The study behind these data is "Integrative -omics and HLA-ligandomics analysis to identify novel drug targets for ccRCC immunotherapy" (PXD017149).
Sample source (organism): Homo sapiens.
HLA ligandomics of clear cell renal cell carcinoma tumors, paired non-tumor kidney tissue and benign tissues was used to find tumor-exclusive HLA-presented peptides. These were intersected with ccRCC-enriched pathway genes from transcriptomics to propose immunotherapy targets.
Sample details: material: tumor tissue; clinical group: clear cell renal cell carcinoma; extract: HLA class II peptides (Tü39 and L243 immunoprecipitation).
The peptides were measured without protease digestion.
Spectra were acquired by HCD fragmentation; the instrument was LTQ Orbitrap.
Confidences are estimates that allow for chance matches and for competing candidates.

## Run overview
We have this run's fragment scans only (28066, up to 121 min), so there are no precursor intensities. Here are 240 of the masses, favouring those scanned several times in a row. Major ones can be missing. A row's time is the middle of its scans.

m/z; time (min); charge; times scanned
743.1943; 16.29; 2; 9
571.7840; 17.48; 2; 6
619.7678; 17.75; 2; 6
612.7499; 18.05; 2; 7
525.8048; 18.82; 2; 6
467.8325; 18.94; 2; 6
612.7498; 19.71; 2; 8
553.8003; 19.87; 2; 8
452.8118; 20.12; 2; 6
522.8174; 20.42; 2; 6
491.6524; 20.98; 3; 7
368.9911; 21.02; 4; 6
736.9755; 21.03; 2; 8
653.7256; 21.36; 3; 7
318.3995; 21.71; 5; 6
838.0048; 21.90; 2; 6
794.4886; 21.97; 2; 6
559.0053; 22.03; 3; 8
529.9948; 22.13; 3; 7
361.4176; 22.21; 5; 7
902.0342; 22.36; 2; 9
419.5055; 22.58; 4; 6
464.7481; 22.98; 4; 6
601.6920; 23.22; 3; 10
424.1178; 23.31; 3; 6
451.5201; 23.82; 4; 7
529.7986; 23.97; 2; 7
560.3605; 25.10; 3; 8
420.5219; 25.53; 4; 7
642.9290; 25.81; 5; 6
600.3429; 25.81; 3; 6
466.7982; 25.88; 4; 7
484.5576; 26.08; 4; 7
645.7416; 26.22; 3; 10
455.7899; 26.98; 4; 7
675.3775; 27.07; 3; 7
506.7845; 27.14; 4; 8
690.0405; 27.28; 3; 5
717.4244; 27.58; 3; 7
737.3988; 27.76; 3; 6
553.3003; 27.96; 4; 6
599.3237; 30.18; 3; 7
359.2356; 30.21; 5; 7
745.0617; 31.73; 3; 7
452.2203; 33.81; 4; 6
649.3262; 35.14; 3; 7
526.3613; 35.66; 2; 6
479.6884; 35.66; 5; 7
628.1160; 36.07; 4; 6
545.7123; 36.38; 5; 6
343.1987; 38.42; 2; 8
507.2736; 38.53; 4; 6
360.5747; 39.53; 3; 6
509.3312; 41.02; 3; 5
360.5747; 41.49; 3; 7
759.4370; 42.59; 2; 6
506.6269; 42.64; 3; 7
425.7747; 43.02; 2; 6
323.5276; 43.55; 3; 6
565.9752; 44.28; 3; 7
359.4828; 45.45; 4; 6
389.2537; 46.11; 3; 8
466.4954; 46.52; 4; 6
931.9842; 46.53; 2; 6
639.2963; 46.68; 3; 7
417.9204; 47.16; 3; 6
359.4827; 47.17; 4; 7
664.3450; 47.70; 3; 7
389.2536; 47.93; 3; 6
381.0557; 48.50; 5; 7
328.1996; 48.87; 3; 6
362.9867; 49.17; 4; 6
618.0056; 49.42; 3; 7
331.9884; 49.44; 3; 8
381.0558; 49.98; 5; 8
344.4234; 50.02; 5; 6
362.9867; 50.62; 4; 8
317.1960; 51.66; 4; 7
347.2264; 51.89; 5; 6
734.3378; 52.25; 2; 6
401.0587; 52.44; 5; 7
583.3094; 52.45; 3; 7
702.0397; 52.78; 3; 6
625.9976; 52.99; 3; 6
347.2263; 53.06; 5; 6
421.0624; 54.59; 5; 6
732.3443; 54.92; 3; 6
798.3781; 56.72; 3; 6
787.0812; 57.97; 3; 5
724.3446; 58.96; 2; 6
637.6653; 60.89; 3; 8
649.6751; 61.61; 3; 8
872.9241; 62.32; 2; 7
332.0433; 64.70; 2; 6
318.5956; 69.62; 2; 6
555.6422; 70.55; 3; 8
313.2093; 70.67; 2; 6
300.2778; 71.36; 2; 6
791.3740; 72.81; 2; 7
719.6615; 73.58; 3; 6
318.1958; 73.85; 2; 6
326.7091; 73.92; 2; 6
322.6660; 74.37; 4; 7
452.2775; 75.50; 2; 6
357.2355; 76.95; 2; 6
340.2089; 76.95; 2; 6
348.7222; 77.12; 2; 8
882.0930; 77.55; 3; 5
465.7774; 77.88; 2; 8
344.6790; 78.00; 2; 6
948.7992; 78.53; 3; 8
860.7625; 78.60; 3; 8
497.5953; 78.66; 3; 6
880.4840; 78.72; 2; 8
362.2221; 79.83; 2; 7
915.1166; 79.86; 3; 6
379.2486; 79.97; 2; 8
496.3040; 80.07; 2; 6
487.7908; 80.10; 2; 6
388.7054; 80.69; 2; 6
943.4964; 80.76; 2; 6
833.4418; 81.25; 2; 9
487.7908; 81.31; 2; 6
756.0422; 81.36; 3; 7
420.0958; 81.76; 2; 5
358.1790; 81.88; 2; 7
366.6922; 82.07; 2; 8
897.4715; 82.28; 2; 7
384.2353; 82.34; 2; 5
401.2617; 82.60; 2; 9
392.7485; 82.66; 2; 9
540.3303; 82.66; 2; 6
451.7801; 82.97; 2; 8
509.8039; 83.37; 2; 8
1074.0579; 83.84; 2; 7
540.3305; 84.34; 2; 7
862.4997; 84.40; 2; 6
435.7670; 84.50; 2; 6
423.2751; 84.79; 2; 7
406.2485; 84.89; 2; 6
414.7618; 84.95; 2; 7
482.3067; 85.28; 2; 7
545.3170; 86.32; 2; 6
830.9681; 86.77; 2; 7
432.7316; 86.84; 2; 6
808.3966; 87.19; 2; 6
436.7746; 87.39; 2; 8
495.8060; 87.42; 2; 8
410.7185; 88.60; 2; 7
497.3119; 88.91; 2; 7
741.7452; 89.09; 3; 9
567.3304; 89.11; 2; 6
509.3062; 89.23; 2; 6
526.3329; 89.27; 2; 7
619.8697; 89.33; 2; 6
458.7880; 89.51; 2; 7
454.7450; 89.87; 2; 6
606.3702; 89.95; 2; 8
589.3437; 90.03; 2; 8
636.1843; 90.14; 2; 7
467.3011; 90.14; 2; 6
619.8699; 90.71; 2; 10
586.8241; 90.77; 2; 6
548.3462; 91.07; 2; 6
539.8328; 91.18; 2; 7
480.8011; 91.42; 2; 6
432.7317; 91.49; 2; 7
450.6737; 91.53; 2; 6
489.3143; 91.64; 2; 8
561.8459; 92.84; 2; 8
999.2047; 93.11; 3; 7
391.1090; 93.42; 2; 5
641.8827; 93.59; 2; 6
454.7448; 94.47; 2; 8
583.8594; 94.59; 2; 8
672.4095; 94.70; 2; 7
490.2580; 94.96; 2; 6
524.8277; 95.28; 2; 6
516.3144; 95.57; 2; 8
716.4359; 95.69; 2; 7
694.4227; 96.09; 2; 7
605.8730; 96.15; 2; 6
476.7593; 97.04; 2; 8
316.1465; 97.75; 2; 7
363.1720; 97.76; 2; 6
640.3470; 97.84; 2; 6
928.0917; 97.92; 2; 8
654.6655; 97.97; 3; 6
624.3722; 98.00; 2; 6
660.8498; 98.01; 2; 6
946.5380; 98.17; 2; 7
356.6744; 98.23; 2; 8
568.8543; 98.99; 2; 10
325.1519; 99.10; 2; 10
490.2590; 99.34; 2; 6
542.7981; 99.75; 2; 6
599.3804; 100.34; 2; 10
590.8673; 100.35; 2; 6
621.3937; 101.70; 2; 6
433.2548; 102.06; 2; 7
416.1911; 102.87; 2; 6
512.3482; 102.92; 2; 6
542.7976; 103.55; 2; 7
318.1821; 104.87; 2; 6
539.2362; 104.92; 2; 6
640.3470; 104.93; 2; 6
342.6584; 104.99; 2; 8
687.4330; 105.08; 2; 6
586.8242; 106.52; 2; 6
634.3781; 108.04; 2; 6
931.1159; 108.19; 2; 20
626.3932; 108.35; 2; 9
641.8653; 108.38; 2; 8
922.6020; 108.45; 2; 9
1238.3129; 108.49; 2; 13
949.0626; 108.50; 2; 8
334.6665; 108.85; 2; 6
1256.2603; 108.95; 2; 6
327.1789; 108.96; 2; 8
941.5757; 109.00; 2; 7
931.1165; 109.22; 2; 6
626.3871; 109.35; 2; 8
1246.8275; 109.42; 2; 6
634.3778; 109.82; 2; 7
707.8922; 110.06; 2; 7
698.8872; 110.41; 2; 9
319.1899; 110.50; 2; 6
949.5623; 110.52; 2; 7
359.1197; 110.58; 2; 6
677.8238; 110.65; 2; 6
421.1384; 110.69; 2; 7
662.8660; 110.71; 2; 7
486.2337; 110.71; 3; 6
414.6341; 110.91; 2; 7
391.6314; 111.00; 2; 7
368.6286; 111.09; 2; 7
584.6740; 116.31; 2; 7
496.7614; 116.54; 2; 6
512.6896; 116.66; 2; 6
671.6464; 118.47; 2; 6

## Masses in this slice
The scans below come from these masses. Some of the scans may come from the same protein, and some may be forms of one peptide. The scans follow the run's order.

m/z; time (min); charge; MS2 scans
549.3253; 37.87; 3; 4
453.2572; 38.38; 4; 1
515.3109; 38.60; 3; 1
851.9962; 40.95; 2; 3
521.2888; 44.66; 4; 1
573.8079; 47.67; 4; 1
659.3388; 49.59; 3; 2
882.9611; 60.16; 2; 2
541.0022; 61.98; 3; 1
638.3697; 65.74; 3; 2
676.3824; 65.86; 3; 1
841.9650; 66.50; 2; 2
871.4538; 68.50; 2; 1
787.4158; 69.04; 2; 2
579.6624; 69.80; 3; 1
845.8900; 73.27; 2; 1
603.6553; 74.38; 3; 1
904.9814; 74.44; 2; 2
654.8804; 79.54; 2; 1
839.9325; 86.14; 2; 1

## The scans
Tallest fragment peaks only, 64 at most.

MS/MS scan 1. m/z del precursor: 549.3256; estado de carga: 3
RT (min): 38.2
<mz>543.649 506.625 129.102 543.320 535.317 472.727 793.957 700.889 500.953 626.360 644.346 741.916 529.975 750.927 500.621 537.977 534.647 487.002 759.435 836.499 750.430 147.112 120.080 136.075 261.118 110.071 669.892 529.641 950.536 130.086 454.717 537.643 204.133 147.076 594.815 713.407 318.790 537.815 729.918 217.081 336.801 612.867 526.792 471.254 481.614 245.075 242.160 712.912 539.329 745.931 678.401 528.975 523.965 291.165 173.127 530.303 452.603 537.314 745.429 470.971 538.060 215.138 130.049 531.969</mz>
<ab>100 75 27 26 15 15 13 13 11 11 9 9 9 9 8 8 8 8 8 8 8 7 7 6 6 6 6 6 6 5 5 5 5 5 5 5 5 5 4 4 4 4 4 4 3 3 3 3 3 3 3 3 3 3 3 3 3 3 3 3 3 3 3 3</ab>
ID: RIGRLVTRAAFNSGK
Chance of being right: 0.90
Fragment matches: F immonium at 120.080, y1-H2O at 129.102, y1-NH3 at 130.086, y1 at 147.112, y2 at 204.133, b4++ at 242.160, y3 at 291.165, b10-NH3++ at 539.329, parent-H2O+++ at 543.320, parent-NH3+++ at 543.649, b11-NH3++ at 612.867, b12-NH3++ at 669.892, b12++ at 678.401, b13-H2O++ at 712.912, b13-NH3++ at 713.407, b14-NH3++ at 741.916, y14++ at 745.429, y14++ isotope at 745.931, b14++ at 750.430, b14++ isotope at 750.927

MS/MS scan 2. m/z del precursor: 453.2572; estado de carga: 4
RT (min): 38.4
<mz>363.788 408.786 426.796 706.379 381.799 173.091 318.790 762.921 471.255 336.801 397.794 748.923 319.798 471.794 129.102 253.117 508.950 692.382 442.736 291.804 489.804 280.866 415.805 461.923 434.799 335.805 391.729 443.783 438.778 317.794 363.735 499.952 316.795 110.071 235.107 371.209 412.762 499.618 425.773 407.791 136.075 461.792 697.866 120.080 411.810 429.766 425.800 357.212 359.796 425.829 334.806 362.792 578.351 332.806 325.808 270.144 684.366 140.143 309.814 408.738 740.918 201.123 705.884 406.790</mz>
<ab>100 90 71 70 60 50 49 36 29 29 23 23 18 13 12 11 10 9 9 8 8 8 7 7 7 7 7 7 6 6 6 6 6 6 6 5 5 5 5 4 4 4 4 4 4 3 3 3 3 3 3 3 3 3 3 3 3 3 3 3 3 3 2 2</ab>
ID: VKRGHYGVQRTELLPG
Chance of being right: 0.90
Fragment matches: H immonium at 110.071, Y immonium at 136.075, y2 at 173.091, b6++ at 371.209, b12+++ at 471.255, b13+++ at 508.950, b5 at 578.351, b12-NH3++ at 697.866, b12++ at 706.379, b13++ at 762.921

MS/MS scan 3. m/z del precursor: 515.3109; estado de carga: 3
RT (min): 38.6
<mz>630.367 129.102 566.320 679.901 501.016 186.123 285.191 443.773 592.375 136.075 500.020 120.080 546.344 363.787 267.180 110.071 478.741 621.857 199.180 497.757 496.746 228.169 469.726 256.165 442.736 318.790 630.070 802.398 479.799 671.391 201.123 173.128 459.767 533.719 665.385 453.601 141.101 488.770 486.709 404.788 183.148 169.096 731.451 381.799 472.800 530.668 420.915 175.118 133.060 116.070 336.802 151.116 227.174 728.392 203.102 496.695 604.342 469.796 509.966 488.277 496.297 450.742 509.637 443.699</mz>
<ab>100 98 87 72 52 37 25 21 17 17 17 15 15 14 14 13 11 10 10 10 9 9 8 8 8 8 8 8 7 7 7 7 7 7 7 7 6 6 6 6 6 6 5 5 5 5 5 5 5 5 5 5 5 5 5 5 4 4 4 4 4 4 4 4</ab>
ID: GKVKVGVNGFGRIGR
Chance of being right: 0.90
Fragment matches: F immonium at 120.080, b2-NH3 at 169.096, y1 at 175.118, b2 at 186.123, int KV at 228.169, int VGV at 256.165, b3-H2O at 267.180, b3 at 285.191, y13+++ at 453.601, y9++ at 488.277, parent-NH3+++ at 509.637, y11++ at 566.320, y12-NH3++ at 621.857, y12++ at 630.367, y13-NH3++ at 671.391, y13++ at 679.901

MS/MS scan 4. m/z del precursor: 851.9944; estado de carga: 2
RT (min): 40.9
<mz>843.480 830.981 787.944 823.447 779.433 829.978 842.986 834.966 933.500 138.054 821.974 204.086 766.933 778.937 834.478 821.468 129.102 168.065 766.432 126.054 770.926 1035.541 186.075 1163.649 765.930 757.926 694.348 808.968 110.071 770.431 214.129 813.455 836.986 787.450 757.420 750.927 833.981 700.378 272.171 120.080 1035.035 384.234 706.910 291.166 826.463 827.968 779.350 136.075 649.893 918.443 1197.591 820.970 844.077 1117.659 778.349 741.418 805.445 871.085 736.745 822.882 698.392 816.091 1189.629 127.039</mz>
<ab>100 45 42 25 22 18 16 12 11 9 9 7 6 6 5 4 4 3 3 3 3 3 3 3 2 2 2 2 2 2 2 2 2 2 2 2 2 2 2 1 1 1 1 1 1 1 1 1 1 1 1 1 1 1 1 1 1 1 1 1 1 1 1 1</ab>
Compared with scan 1, the neutral mass is about 57.02 Da heavier. Shared peaks include scan 1's y3. Moved by the same mass, divided by the ion's charge: scan 1's b12++ to 706.910 (b13++ here), b14++ to 778.937 (b15++ here).
ID: GRIGRLVTRAAFNSGK
Chance of being right: 0.90
Fragment matches: F immonium at 120.080, y1-H2O at 129.102, b2 at 214.129, y3 at 291.166, b4 at 384.234, b12++ at 649.893, y7 at 694.348, b13-NH3++ at 698.392, b13++ at 706.910, b14-H2O++ at 741.418, b15-NH3++ at 770.431, b15++ at 778.937, parent-H2O++ at 842.986, parent-NH3++ at 843.480, y11 at 1163.649

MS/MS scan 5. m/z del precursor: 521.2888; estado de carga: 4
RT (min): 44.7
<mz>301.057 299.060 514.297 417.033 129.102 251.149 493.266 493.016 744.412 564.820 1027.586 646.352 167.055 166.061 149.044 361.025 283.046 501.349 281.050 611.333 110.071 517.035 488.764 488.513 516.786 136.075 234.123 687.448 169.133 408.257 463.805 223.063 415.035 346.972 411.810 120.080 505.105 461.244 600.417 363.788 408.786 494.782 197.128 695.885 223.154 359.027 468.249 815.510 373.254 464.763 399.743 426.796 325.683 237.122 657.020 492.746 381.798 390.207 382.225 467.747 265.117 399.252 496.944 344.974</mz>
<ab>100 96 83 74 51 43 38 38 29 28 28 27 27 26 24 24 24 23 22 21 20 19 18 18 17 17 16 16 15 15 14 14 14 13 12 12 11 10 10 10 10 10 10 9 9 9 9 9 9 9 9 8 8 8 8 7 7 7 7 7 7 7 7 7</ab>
ID: IHTDKPVYTPDQSVKVRV
Chance of being right: 0.99
Fragment matches: H immonium at 110.071, Y immonium at 136.075, a2 at 223.154, b2 at 251.149, y3 at 373.254, y7-H2O++ at 399.252, y7-NH3++ at 399.743, y7++ at 408.257, y17++++ at 493.016, y17++++ isotope at 493.266, y4 at 501.349, y9++ at 514.297, parent-H2O++++ at 516.786, parent-NH3++++ at 517.035, y10++ at 564.820, y5 at 600.417, y16+++ at 611.333, y11++ at 646.352, y17+++ at 657.020, y6 at 687.448, y12++ at 695.885, y13++ at 744.412, y7 at 815.510, y9 at 1027.586

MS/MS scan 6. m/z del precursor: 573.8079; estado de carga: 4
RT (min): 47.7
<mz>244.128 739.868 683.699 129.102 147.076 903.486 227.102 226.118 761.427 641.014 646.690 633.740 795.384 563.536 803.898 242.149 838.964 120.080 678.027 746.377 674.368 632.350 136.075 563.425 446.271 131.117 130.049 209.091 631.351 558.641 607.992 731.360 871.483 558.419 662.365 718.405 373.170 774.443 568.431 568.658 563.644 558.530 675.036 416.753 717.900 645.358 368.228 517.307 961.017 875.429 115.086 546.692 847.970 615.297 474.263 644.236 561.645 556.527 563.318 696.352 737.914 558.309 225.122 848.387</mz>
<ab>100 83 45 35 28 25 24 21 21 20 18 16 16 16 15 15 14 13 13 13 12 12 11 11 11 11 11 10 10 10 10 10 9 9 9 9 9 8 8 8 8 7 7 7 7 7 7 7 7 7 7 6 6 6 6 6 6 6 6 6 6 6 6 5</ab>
ID: DKEEILM(+15.99)LHNKLRGQVQPQ
Chance of being right: 0.90
Fragment matches: y1-NH3 at 130.049, y1 at 147.076, b2-H2O at 226.118, b2-NH3 at 227.102, b2 at 244.128, b3 at 373.170, b15+++ at 607.992, b5 at 615.297, b16+++ at 641.014, b17+++ at 683.699, b16++ at 961.017

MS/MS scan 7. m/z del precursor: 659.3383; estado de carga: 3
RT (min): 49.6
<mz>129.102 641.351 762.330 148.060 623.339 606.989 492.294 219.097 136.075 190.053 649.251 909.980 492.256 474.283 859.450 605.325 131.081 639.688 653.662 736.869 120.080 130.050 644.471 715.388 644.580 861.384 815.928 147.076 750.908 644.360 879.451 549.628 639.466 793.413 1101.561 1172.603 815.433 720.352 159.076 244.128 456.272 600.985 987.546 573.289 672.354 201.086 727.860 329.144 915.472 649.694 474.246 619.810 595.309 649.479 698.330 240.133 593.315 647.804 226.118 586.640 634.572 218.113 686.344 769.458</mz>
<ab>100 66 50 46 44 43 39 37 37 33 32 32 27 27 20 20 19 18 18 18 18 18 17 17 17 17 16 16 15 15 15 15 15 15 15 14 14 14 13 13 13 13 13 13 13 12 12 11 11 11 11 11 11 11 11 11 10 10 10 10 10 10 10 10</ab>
ID: PQPQAAPPQQPAAPPQQPQ
Chance of being right: 0.90
Fragment matches: y1-NH3 at 130.050, y1 at 147.076, b2 at 226.118, y2 at 244.128, parent-NH3+++ at 653.662, b7-H2O at 672.354, b9 at 915.472

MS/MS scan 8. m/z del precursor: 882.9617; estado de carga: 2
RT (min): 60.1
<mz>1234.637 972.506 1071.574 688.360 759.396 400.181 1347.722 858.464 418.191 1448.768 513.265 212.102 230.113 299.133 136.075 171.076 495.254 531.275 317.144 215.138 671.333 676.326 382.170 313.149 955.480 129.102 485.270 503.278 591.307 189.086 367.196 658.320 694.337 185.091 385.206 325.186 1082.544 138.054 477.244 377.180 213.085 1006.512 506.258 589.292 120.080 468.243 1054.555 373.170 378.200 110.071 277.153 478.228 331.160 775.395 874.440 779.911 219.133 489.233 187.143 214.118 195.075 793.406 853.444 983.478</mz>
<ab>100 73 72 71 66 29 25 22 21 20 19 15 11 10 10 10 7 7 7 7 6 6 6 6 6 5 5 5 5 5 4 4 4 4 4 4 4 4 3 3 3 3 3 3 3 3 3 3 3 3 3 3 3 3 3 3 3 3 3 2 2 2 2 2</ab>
ID: STQTLYVNVAPRDTTV
Chance of being right: 0.99
Fragment matches: Y immonium at 136.075, b2-H2O at 171.076, int TL-CO at 187.143, b2 at 189.086, int TQ-H2O at 212.102, int VN at 214.118, int TL at 215.138, y2 at 219.133, int TQ at 230.113, int LY at 277.153, b3-H2O at 299.133, int TQT-H2O at 313.149, b3 at 317.144, int TQT at 331.160, int YVN at 377.180, int TLY at 378.200, b4-H2O at 400.181, b4 at 418.191, a5 at 503.278, int QTLY at 506.258, b5-H2O at 513.265, b5 at 531.275, y5 at 591.307, y6-NH3 at 671.333, b6-H2O at 676.326, y6 at 688.360, b6 at 694.337, y7 at 759.396, b7-H2O at 775.395, y14-H2O++ at 779.911, b7 at 793.406, y8 at 858.464, parent-NH3++ at 874.440, y9-NH3 at 955.480, y9 at 972.506, b9 at 1006.512, y10-NH3 at 1054.555, y10 at 1071.574, y11 at 1234.637, y12 at 1347.722, y13 at 1448.768

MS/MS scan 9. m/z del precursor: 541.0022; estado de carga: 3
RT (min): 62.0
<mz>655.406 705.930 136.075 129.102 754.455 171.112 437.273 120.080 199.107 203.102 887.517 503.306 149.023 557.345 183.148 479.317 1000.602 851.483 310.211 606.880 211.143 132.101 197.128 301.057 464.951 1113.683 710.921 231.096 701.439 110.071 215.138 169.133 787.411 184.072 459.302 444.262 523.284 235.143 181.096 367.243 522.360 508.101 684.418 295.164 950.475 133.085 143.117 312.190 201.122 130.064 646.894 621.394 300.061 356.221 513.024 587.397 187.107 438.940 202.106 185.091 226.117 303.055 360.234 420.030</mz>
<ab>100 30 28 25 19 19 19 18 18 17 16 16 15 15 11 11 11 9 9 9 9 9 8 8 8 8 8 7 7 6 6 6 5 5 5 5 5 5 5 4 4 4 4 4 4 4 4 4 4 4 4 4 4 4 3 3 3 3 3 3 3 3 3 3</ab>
ID: IPTPVLIWNKVKRG
Chance of being right: 0.99
Fragment matches: int PV-CO at 169.133, int PT-CO at 171.112, int PT-H2O at 181.096, a2 at 183.148, int PV at 197.128, int PT at 199.107, b2 at 211.143, int PVL at 310.211, b3 at 312.190, y3 at 360.234, y11+++ at 437.273, y7++ at 444.262, y4 at 459.302, y13+++ at 503.306, y9++ at 557.345, y5 at 587.397, y10++ at 606.880, b6 at 621.394, y11-NH3++ at 646.894, y11++ at 655.406, y6-NH3 at 684.418, y6 at 701.439, y12++ at 705.930, y13++ at 754.455, y7 at 887.517, y8 at 1000.602, y9 at 1113.683

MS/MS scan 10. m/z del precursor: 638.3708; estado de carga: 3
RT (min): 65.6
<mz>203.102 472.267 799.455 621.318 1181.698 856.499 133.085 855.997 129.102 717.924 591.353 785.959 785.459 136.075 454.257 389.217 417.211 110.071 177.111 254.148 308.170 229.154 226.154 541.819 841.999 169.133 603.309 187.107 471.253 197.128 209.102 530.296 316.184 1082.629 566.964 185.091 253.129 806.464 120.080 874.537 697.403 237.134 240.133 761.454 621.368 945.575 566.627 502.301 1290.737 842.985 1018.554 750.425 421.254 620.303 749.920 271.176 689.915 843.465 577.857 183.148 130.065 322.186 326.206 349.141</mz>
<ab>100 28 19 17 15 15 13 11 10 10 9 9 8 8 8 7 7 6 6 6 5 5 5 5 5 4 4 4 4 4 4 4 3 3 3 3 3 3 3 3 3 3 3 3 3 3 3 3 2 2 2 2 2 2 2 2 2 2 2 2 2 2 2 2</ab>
ID: KEKVYIIAHVPVGYLPS
Chance of being right: 0.99
Fragment matches: H immonium at 110.071, Y immonium at 136.075, int VP-CO at 169.133, y2-H2O at 185.091, int VP at 197.128, y2 at 203.102, int AH at 209.102, int HV at 237.134, b2-H2O at 240.133, int PVG at 254.148, int AHV at 308.170, y3 at 316.184, int IAH at 322.186, int PVGY at 417.211, int IAHV at 421.254, int PVGYL at 530.296, b9++ at 541.819, b10++ at 591.353, b13++ at 717.924, b6 at 761.454, b14++ at 799.455, b15++ at 855.997, b15++ isotope at 856.499, b7 at 874.537, b8 at 945.575, b9 at 1082.629, b10 at 1181.698

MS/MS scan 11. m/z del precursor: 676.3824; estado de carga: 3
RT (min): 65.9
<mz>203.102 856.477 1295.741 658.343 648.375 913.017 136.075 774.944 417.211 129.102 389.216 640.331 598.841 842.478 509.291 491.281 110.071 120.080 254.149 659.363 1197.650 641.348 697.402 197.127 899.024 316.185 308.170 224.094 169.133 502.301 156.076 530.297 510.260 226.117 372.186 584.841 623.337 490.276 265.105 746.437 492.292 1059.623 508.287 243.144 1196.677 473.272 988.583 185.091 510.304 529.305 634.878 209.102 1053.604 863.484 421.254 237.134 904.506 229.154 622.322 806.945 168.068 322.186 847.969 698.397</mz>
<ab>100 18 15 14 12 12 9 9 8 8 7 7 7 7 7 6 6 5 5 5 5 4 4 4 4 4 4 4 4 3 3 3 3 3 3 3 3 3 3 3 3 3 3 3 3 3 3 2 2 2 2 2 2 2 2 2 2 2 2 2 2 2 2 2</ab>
Compared with scan 10, the neutral mass is about 114.03 Da heavier. The peaks in common include that scan's y2 and y3. Shifted by that mass, divided by the ion's charge: scan 10's b7 to 988.583 (b8 here), b8 to 1059.623 (b9 here), b9 to 1196.677 (b10 here), b9++ to 598.841 (b10++ here), b10 to 1295.741 (b11 here).
ID: NKEKVYIIAHVPVGYLPS
Chance of being right: 0.99
Fragment matches: H immonium at 110.071, Y immonium at 136.075, int VP-CO at 169.133, y2-H2O at 185.091, int VP at 197.127, y2 at 203.102, int AH at 209.102, b2-NH3 at 226.117, int HV at 237.134, b2 at 243.144, int PVG at 254.149, int AHV at 308.170, y3 at 316.185, int IAH at 322.186, b3 at 372.186, int PVGY at 417.211, int IAHV at 421.254, int PVGYL at 530.297, b10++ at 598.841, b11++ at 648.375, b13++ at 746.437, b14++ at 774.944, b15-NH3++ at 847.969, b15++ at 856.477, b16-NH3++ at 904.506, b16++ at 913.017, b8 at 988.583, b9 at 1059.623, b10 at 1196.677, b11 at 1295.741

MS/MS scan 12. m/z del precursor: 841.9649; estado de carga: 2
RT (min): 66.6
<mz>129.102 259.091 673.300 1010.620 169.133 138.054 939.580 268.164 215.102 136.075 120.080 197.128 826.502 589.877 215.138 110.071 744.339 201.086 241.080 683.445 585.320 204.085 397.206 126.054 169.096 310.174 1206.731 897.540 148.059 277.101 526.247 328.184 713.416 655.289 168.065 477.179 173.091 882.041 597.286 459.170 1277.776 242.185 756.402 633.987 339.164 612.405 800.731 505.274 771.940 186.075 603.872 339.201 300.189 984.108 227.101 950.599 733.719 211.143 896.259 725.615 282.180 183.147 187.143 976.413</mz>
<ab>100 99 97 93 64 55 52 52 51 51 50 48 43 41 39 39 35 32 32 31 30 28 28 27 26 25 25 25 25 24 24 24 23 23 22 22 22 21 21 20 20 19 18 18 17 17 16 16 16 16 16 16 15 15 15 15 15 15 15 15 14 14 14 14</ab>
ID: (+42.01)-ATLKEKLIAPVAEEE
Chance of being right: 0.98
Fragment matches: y1 at 148.059, b2 at 215.102, y2-H2O at 259.091, int APV at 268.164, y2 at 277.101, int IAP at 282.180, a3 at 300.189, b3-H2O at 310.174, b3 at 328.184, int APVA at 339.201, int PVAE at 397.206, y4-H2O at 459.170, y4 at 477.179, int PVAEE at 526.247, b5 at 585.320, b11++ at 603.872, y6-H2O at 655.289, y6 at 673.300, b6 at 713.416, y7 at 744.339, b7 at 826.502, b8 at 939.580, b9 at 1010.620, b11 at 1206.731, b12 at 1277.776

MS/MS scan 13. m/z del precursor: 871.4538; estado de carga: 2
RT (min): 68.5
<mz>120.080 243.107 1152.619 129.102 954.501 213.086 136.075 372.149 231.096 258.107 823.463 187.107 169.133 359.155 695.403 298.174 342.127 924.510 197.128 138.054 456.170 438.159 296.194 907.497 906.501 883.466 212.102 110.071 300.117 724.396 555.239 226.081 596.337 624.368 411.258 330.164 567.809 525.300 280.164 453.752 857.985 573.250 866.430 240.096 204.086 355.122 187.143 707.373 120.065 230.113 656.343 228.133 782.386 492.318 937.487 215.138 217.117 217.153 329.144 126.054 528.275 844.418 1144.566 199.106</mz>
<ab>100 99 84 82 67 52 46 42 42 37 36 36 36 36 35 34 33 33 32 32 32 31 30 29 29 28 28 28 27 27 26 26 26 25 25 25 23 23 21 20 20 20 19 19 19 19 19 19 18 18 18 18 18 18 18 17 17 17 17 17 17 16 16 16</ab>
ID: VPVTLNAQTIDVNQET
Chance of being right: 0.99
Fragment matches: y1 at 120.065, a2 at 169.133, b2 at 197.128, y2-H2O at 231.096, int PVT-H2O at 280.164, b3 at 296.194, int PVT at 298.174, int DVN at 329.144, int TID at 330.164, y3-H2O at 359.155, int NQE at 372.149, int PVTL at 411.258, b5-H2O at 492.318, int PVTLN at 525.300, y5-NH3 at 573.250, int PVTLNA at 596.337, b6 at 624.368, b7 at 695.403, b8 at 823.463, b9-H2O at 906.501, b9-H2O isotope at 907.497, b9 at 924.510, b11 at 1152.619

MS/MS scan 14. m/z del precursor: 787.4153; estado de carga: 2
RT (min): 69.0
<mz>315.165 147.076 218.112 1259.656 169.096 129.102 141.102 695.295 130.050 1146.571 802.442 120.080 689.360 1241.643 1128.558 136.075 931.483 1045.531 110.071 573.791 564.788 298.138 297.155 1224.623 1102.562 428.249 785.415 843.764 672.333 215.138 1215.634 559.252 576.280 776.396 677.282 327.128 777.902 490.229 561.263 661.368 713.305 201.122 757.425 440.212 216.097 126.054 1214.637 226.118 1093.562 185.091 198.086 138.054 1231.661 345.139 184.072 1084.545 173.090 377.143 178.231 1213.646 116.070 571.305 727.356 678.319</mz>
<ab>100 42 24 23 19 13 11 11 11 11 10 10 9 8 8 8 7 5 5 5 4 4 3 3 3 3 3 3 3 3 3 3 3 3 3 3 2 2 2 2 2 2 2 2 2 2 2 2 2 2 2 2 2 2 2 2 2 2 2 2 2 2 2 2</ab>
ID: KADNFLLENTLPAQ
Chance of being right: 0.99
Fragment matches: F immonium at 120.080, y1-NH3 at 130.050, int PA-CO at 141.102, y1 at 147.076, int PA at 169.096, int NT-H2O at 198.086, int TL at 215.138, int NT at 216.097, y2 at 218.112, b3-H2O at 297.155, b3-NH3 at 298.138, b3 at 315.165, int ENT-H2O at 327.128, int ENT at 345.139, int DNF at 377.143, y4 at 428.249, int DNFL at 490.229, b5-NH3 at 559.252, b10-H2O++ at 564.788, b10++ at 573.791, b5 at 576.280, a6 at 661.368, b6-NH3 at 672.333, b6 at 689.360, b7-NH3 at 785.415, b7 at 802.442, b8 at 931.483, b9 at 1045.531, b10-H2O at 1128.558, b10 at 1146.571, a11 at 1231.661, b11-H2O at 1241.643, b11 at 1259.656

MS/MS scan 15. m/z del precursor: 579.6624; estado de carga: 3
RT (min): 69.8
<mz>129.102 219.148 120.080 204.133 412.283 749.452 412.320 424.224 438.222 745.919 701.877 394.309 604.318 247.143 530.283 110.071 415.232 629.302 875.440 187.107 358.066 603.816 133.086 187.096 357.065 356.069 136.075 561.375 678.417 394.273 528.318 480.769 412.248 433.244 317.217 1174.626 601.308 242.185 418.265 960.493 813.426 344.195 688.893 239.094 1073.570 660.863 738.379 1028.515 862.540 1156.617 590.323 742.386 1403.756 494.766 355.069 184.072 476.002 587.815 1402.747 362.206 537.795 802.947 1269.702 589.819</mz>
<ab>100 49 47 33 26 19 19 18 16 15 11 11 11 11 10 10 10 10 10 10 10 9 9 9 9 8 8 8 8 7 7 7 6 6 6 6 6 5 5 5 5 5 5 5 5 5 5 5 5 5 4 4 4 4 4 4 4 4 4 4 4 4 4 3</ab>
ID: FVKEFSHIAFLTIKG
Chance of being right: 0.99
Fragment matches: H immonium at 110.071, F immonium at 120.080, y2-NH3 at 187.107, y2 at 204.133, a2 at 219.148, int IK at 242.185, b2 at 247.143, y3 at 317.217, int FLT-H2O at 344.195, int FLT at 362.206, y4 at 418.265, int AFLT at 433.244, b7++ at 438.222, b8++ at 494.766, b9++ at 530.283, b10++ at 603.816, b10++ isotope at 604.318, y6 at 678.417, b12-H2O++ at 701.877, b6 at 738.379, y13++ at 745.919, y7 at 749.452, y8 at 862.540, b7 at 875.440, b12-H2O at 1402.747, b12-H2O isotope at 1403.756

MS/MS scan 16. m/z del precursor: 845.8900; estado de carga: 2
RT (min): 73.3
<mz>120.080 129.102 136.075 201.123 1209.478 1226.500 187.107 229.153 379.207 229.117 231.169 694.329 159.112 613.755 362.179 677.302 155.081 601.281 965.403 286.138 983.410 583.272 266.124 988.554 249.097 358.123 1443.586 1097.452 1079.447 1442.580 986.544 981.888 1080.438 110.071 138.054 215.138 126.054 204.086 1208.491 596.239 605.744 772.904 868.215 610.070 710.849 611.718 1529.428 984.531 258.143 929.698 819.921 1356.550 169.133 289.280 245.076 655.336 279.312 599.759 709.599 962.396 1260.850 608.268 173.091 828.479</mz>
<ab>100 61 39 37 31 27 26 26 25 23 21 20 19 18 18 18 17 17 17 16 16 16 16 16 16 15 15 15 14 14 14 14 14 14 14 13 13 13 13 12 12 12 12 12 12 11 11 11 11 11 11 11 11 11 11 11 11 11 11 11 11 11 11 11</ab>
ID: QHIWESDSNEFSVI
Chance of being right: 0.99
Fragment matches: H immonium at 110.071, F immonium at 120.080, y2 at 231.169, b2-NH3 at 249.097, b2 at 266.124, b3-NH3 at 362.179, b3 at 379.207, b10++ at 613.755, b5-NH3 at 677.302, b5 at 694.329, b8-H2O at 965.403, b8 at 983.410, b9-H2O at 1079.447, b9-NH3 at 1080.438, b9 at 1097.452, b10-H2O at 1208.491, b10-NH3 at 1209.478, b10 at 1226.500, b11-NH3 at 1356.550, b12-H2O at 1442.580, b12-NH3 at 1443.586

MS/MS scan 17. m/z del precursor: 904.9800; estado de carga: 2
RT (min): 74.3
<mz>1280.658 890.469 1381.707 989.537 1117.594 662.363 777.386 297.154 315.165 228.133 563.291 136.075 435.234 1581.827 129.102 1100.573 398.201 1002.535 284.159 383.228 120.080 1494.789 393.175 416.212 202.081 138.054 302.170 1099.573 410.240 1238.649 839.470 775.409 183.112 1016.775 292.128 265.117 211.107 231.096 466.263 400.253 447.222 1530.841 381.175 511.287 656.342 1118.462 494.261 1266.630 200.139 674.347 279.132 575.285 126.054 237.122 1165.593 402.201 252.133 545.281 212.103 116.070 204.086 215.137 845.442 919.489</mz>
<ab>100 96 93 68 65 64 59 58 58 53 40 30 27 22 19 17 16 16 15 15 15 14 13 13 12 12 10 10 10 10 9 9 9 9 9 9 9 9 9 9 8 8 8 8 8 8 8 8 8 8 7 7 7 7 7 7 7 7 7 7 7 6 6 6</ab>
ID: LNSLTYQVLDVQRYP
Chance of being right: 0.99
Fragment matches: y1 at 116.070, Y immonium at 136.075, a2 at 200.139, int NS at 202.081, b2-NH3 at 211.107, int LT at 215.137, b2 at 228.133, int TY-CO at 237.122, int TY at 265.117, y2 at 279.132, int SLT-H2O at 284.159, int YQ at 292.128, b3-H2O at 297.154, int SLT at 302.170, b3 at 315.165, int TYQ at 393.175, b4-H2O at 410.240, int NSLT at 416.212, y3 at 435.234, b5-H2O at 511.287, y4-H2O at 545.281, y4 at 563.291, y5 at 662.363, b6-H2O at 674.347, y6 at 777.386, y7 at 890.469, b8 at 919.489, y8 at 989.537, y9-NH3 at 1100.573, y9 at 1117.594, y10 at 1280.658, y11 at 1381.707, y12 at 1494.789, y13 at 1581.827

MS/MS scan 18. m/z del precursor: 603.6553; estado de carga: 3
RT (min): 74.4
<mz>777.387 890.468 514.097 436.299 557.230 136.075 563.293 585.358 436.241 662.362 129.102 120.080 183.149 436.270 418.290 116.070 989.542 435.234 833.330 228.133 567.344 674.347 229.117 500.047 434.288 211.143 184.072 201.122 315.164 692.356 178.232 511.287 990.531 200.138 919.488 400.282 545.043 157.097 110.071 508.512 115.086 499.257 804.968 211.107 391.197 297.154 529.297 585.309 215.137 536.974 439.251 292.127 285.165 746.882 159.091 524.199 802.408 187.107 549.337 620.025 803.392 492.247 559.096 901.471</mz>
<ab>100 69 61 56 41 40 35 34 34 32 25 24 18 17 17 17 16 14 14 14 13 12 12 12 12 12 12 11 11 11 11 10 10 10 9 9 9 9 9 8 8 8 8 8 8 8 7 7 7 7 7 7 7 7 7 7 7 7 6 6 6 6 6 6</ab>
The same neutral mass as scan 17, in a different charge state and at about the same time. Shared peaks include that scan's b8, y1, y3, y4, y5, y6, y7 and y8.
ID: LNSLTYQVLDVQRYP
Chance of being right: 0.99
Fragment matches: y1 at 116.070, Y immonium at 136.075, a2 at 200.138, int SL at 201.122, b2-NH3 at 211.107, int LT at 215.137, b2 at 228.133, int LD at 229.117, int QR at 285.165, int YQ at 292.127, b3-H2O at 297.154, b3 at 315.164, int YQV at 391.197, y3 at 435.234, int TYQV at 492.247, b5-H2O at 511.287, b5 at 529.297, y4 at 563.293, y5 at 662.362, b6-H2O at 674.347, b6 at 692.356, y6 at 777.387, b7-H2O at 802.408, b7-NH3 at 803.392, y7 at 890.468, b8-H2O at 901.471, b8 at 919.488, y8 at 989.542

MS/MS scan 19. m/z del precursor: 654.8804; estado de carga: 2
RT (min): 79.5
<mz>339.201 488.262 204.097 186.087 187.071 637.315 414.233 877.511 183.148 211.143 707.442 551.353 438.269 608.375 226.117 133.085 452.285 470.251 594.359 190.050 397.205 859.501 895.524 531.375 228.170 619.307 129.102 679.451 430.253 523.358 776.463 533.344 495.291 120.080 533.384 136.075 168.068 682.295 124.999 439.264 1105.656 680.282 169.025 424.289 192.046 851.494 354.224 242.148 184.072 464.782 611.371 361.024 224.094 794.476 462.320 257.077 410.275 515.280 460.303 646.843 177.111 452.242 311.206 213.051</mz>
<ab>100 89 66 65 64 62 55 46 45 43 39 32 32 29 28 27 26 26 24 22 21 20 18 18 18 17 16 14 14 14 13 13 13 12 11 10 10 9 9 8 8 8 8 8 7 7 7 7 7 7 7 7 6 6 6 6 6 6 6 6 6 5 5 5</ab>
ID: LPQLVGVSTPLQG
Chance of being right: 0.99
Fragment matches: a2 at 183.148, y2-H2O at 186.087, y2-NH3 at 187.071, y2 at 204.097, b2 at 211.143, int PQ at 226.117, int QL at 242.148, a3 at 311.206, b3 at 339.201, y4-NH3 at 397.205, y4 at 414.233, a4 at 424.289, int PQLV at 438.269, b4 at 452.285, int PQLVG at 495.291, y5 at 515.280, a5 at 523.358, b5-H2O at 533.344, b5 at 551.353, int PQLVGV at 594.359, b6 at 608.375, a7 at 679.451, b7 at 707.442, b8-H2O at 776.463, b8 at 794.476, b9-H2O at 877.511, b9 at 895.524, b11 at 1105.656

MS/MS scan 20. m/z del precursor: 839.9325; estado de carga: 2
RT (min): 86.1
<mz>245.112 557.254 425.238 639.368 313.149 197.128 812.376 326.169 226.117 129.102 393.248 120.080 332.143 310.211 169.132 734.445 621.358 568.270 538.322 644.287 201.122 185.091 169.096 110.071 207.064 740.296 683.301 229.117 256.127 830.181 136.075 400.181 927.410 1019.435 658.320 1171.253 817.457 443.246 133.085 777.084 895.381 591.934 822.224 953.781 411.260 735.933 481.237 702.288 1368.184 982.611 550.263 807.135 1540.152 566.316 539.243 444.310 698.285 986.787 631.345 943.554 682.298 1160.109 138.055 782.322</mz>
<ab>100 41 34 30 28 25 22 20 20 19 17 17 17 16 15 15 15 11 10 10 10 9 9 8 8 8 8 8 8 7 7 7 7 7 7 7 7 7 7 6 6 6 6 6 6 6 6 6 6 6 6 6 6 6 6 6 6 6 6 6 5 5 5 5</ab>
ID: DLPVITIDPASPQSPE
Chance of being right: 0.99
Fragment matches: int PA at 169.096, int PV-CO at 169.132, int SP at 185.091, int PV at 197.128, a2 at 201.122, int PQ at 226.117, b2 at 229.117, y2 at 245.112, int PAS at 256.127, int LPV at 310.211, int SPQ at 313.149, b3 at 326.169, y3 at 332.143, int SPQS at 400.181, int PVIT at 411.260, b4 at 425.238, int ITID at 443.246, int PASPQ at 481.237, b5 at 538.322, y5-H2O at 539.243, y5 at 557.254, int PASPQS at 568.270, b6-H2O at 621.358, b6 at 639.368, y6 at 644.287, b7-H2O at 734.445, y8 at 812.376

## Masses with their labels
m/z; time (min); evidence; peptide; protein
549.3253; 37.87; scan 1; RIGRLVTRAAFNSGK; GAPDH
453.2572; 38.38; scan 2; VKRGHYGVQRTELLPG; IGFBP7
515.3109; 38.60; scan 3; GKVKVGVNGFGRIGR; GAPDH
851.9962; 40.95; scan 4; GRIGRLVTRAAFNSGK; GAPDH
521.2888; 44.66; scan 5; IHTDKPVYTPDQSVKVRV; C5
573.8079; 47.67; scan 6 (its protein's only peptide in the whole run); DKEEILM(+15.99)LHNKLRGQVQPQ; CRISPLD2 (rests on one peptide)
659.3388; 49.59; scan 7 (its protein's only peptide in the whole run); PQPQAAPPQQPAAPPQQPQ; SOX9 (rests on one peptide)
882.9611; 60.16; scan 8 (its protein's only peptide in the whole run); STQTLYVNVAPRDTTV; VCAM1 (rests on one peptide)
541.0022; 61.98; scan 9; IPTPVLIWNKVKRG; IGFBP7
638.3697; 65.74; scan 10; KEKVYIIAHVPVGYLPS; SMPDL3A
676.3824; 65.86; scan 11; NKEKVYIIAHVPVGYLPS; SMPDL3A
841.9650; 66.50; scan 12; (+42.01)-ATLKEKLIAPVAEEE; LDHB
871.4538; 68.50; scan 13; VPVTLNAQTIDVNQET; C5
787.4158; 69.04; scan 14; KADNFLLENTLPAQ; C5
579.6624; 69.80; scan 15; FVKEFSHIAFLTIKG; CTSA
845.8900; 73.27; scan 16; QHIWESDSNEFSVI; HSP90B1
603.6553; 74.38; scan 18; LNSLTYQVLDVQRYP; B4GALT1
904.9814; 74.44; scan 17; LNSLTYQVLDVQRYP; B4GALT1
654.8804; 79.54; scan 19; LPQLVGVSTPLQG; B4GALT1
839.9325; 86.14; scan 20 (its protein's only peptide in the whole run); DLPVITIDPASPQSPE; SLC9A1 (rests on one peptide)

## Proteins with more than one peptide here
- Scans 1, 3 and 4: 3 peptides of Glyceraldehyde-3-phosphate dehydrogenase (GAPDH, P04406). These scans cover residues 2-27 of its 335 residues.
- Scans 2 and 9: 2 peptides of Insulin-like growth factor-binding protein 7 (IGFBP7, Q16270). These scans cover residues 186-211 of its 282 residues.
- Scans 5, 13 and 14: 3 peptides of Complement C5 (C5, P01031). These scans cover residues 128-145, 386-401 and 1170-1183 of its 1676 residues.
- Scans 10 and 11: 2 peptides of Cyclic GMP-AMP phosphodiesterase SMPDL3A (SMPDL3A, Q92484). These scans cover residues 243-260 of its 453 residues.
- Scans 17, 18 and 19: 2 peptides of Beta-1,4-galactosyltransferase 1 (B4GALT1, P15291). These scans cover residues 50-62 and 371-385 of its 398 residues.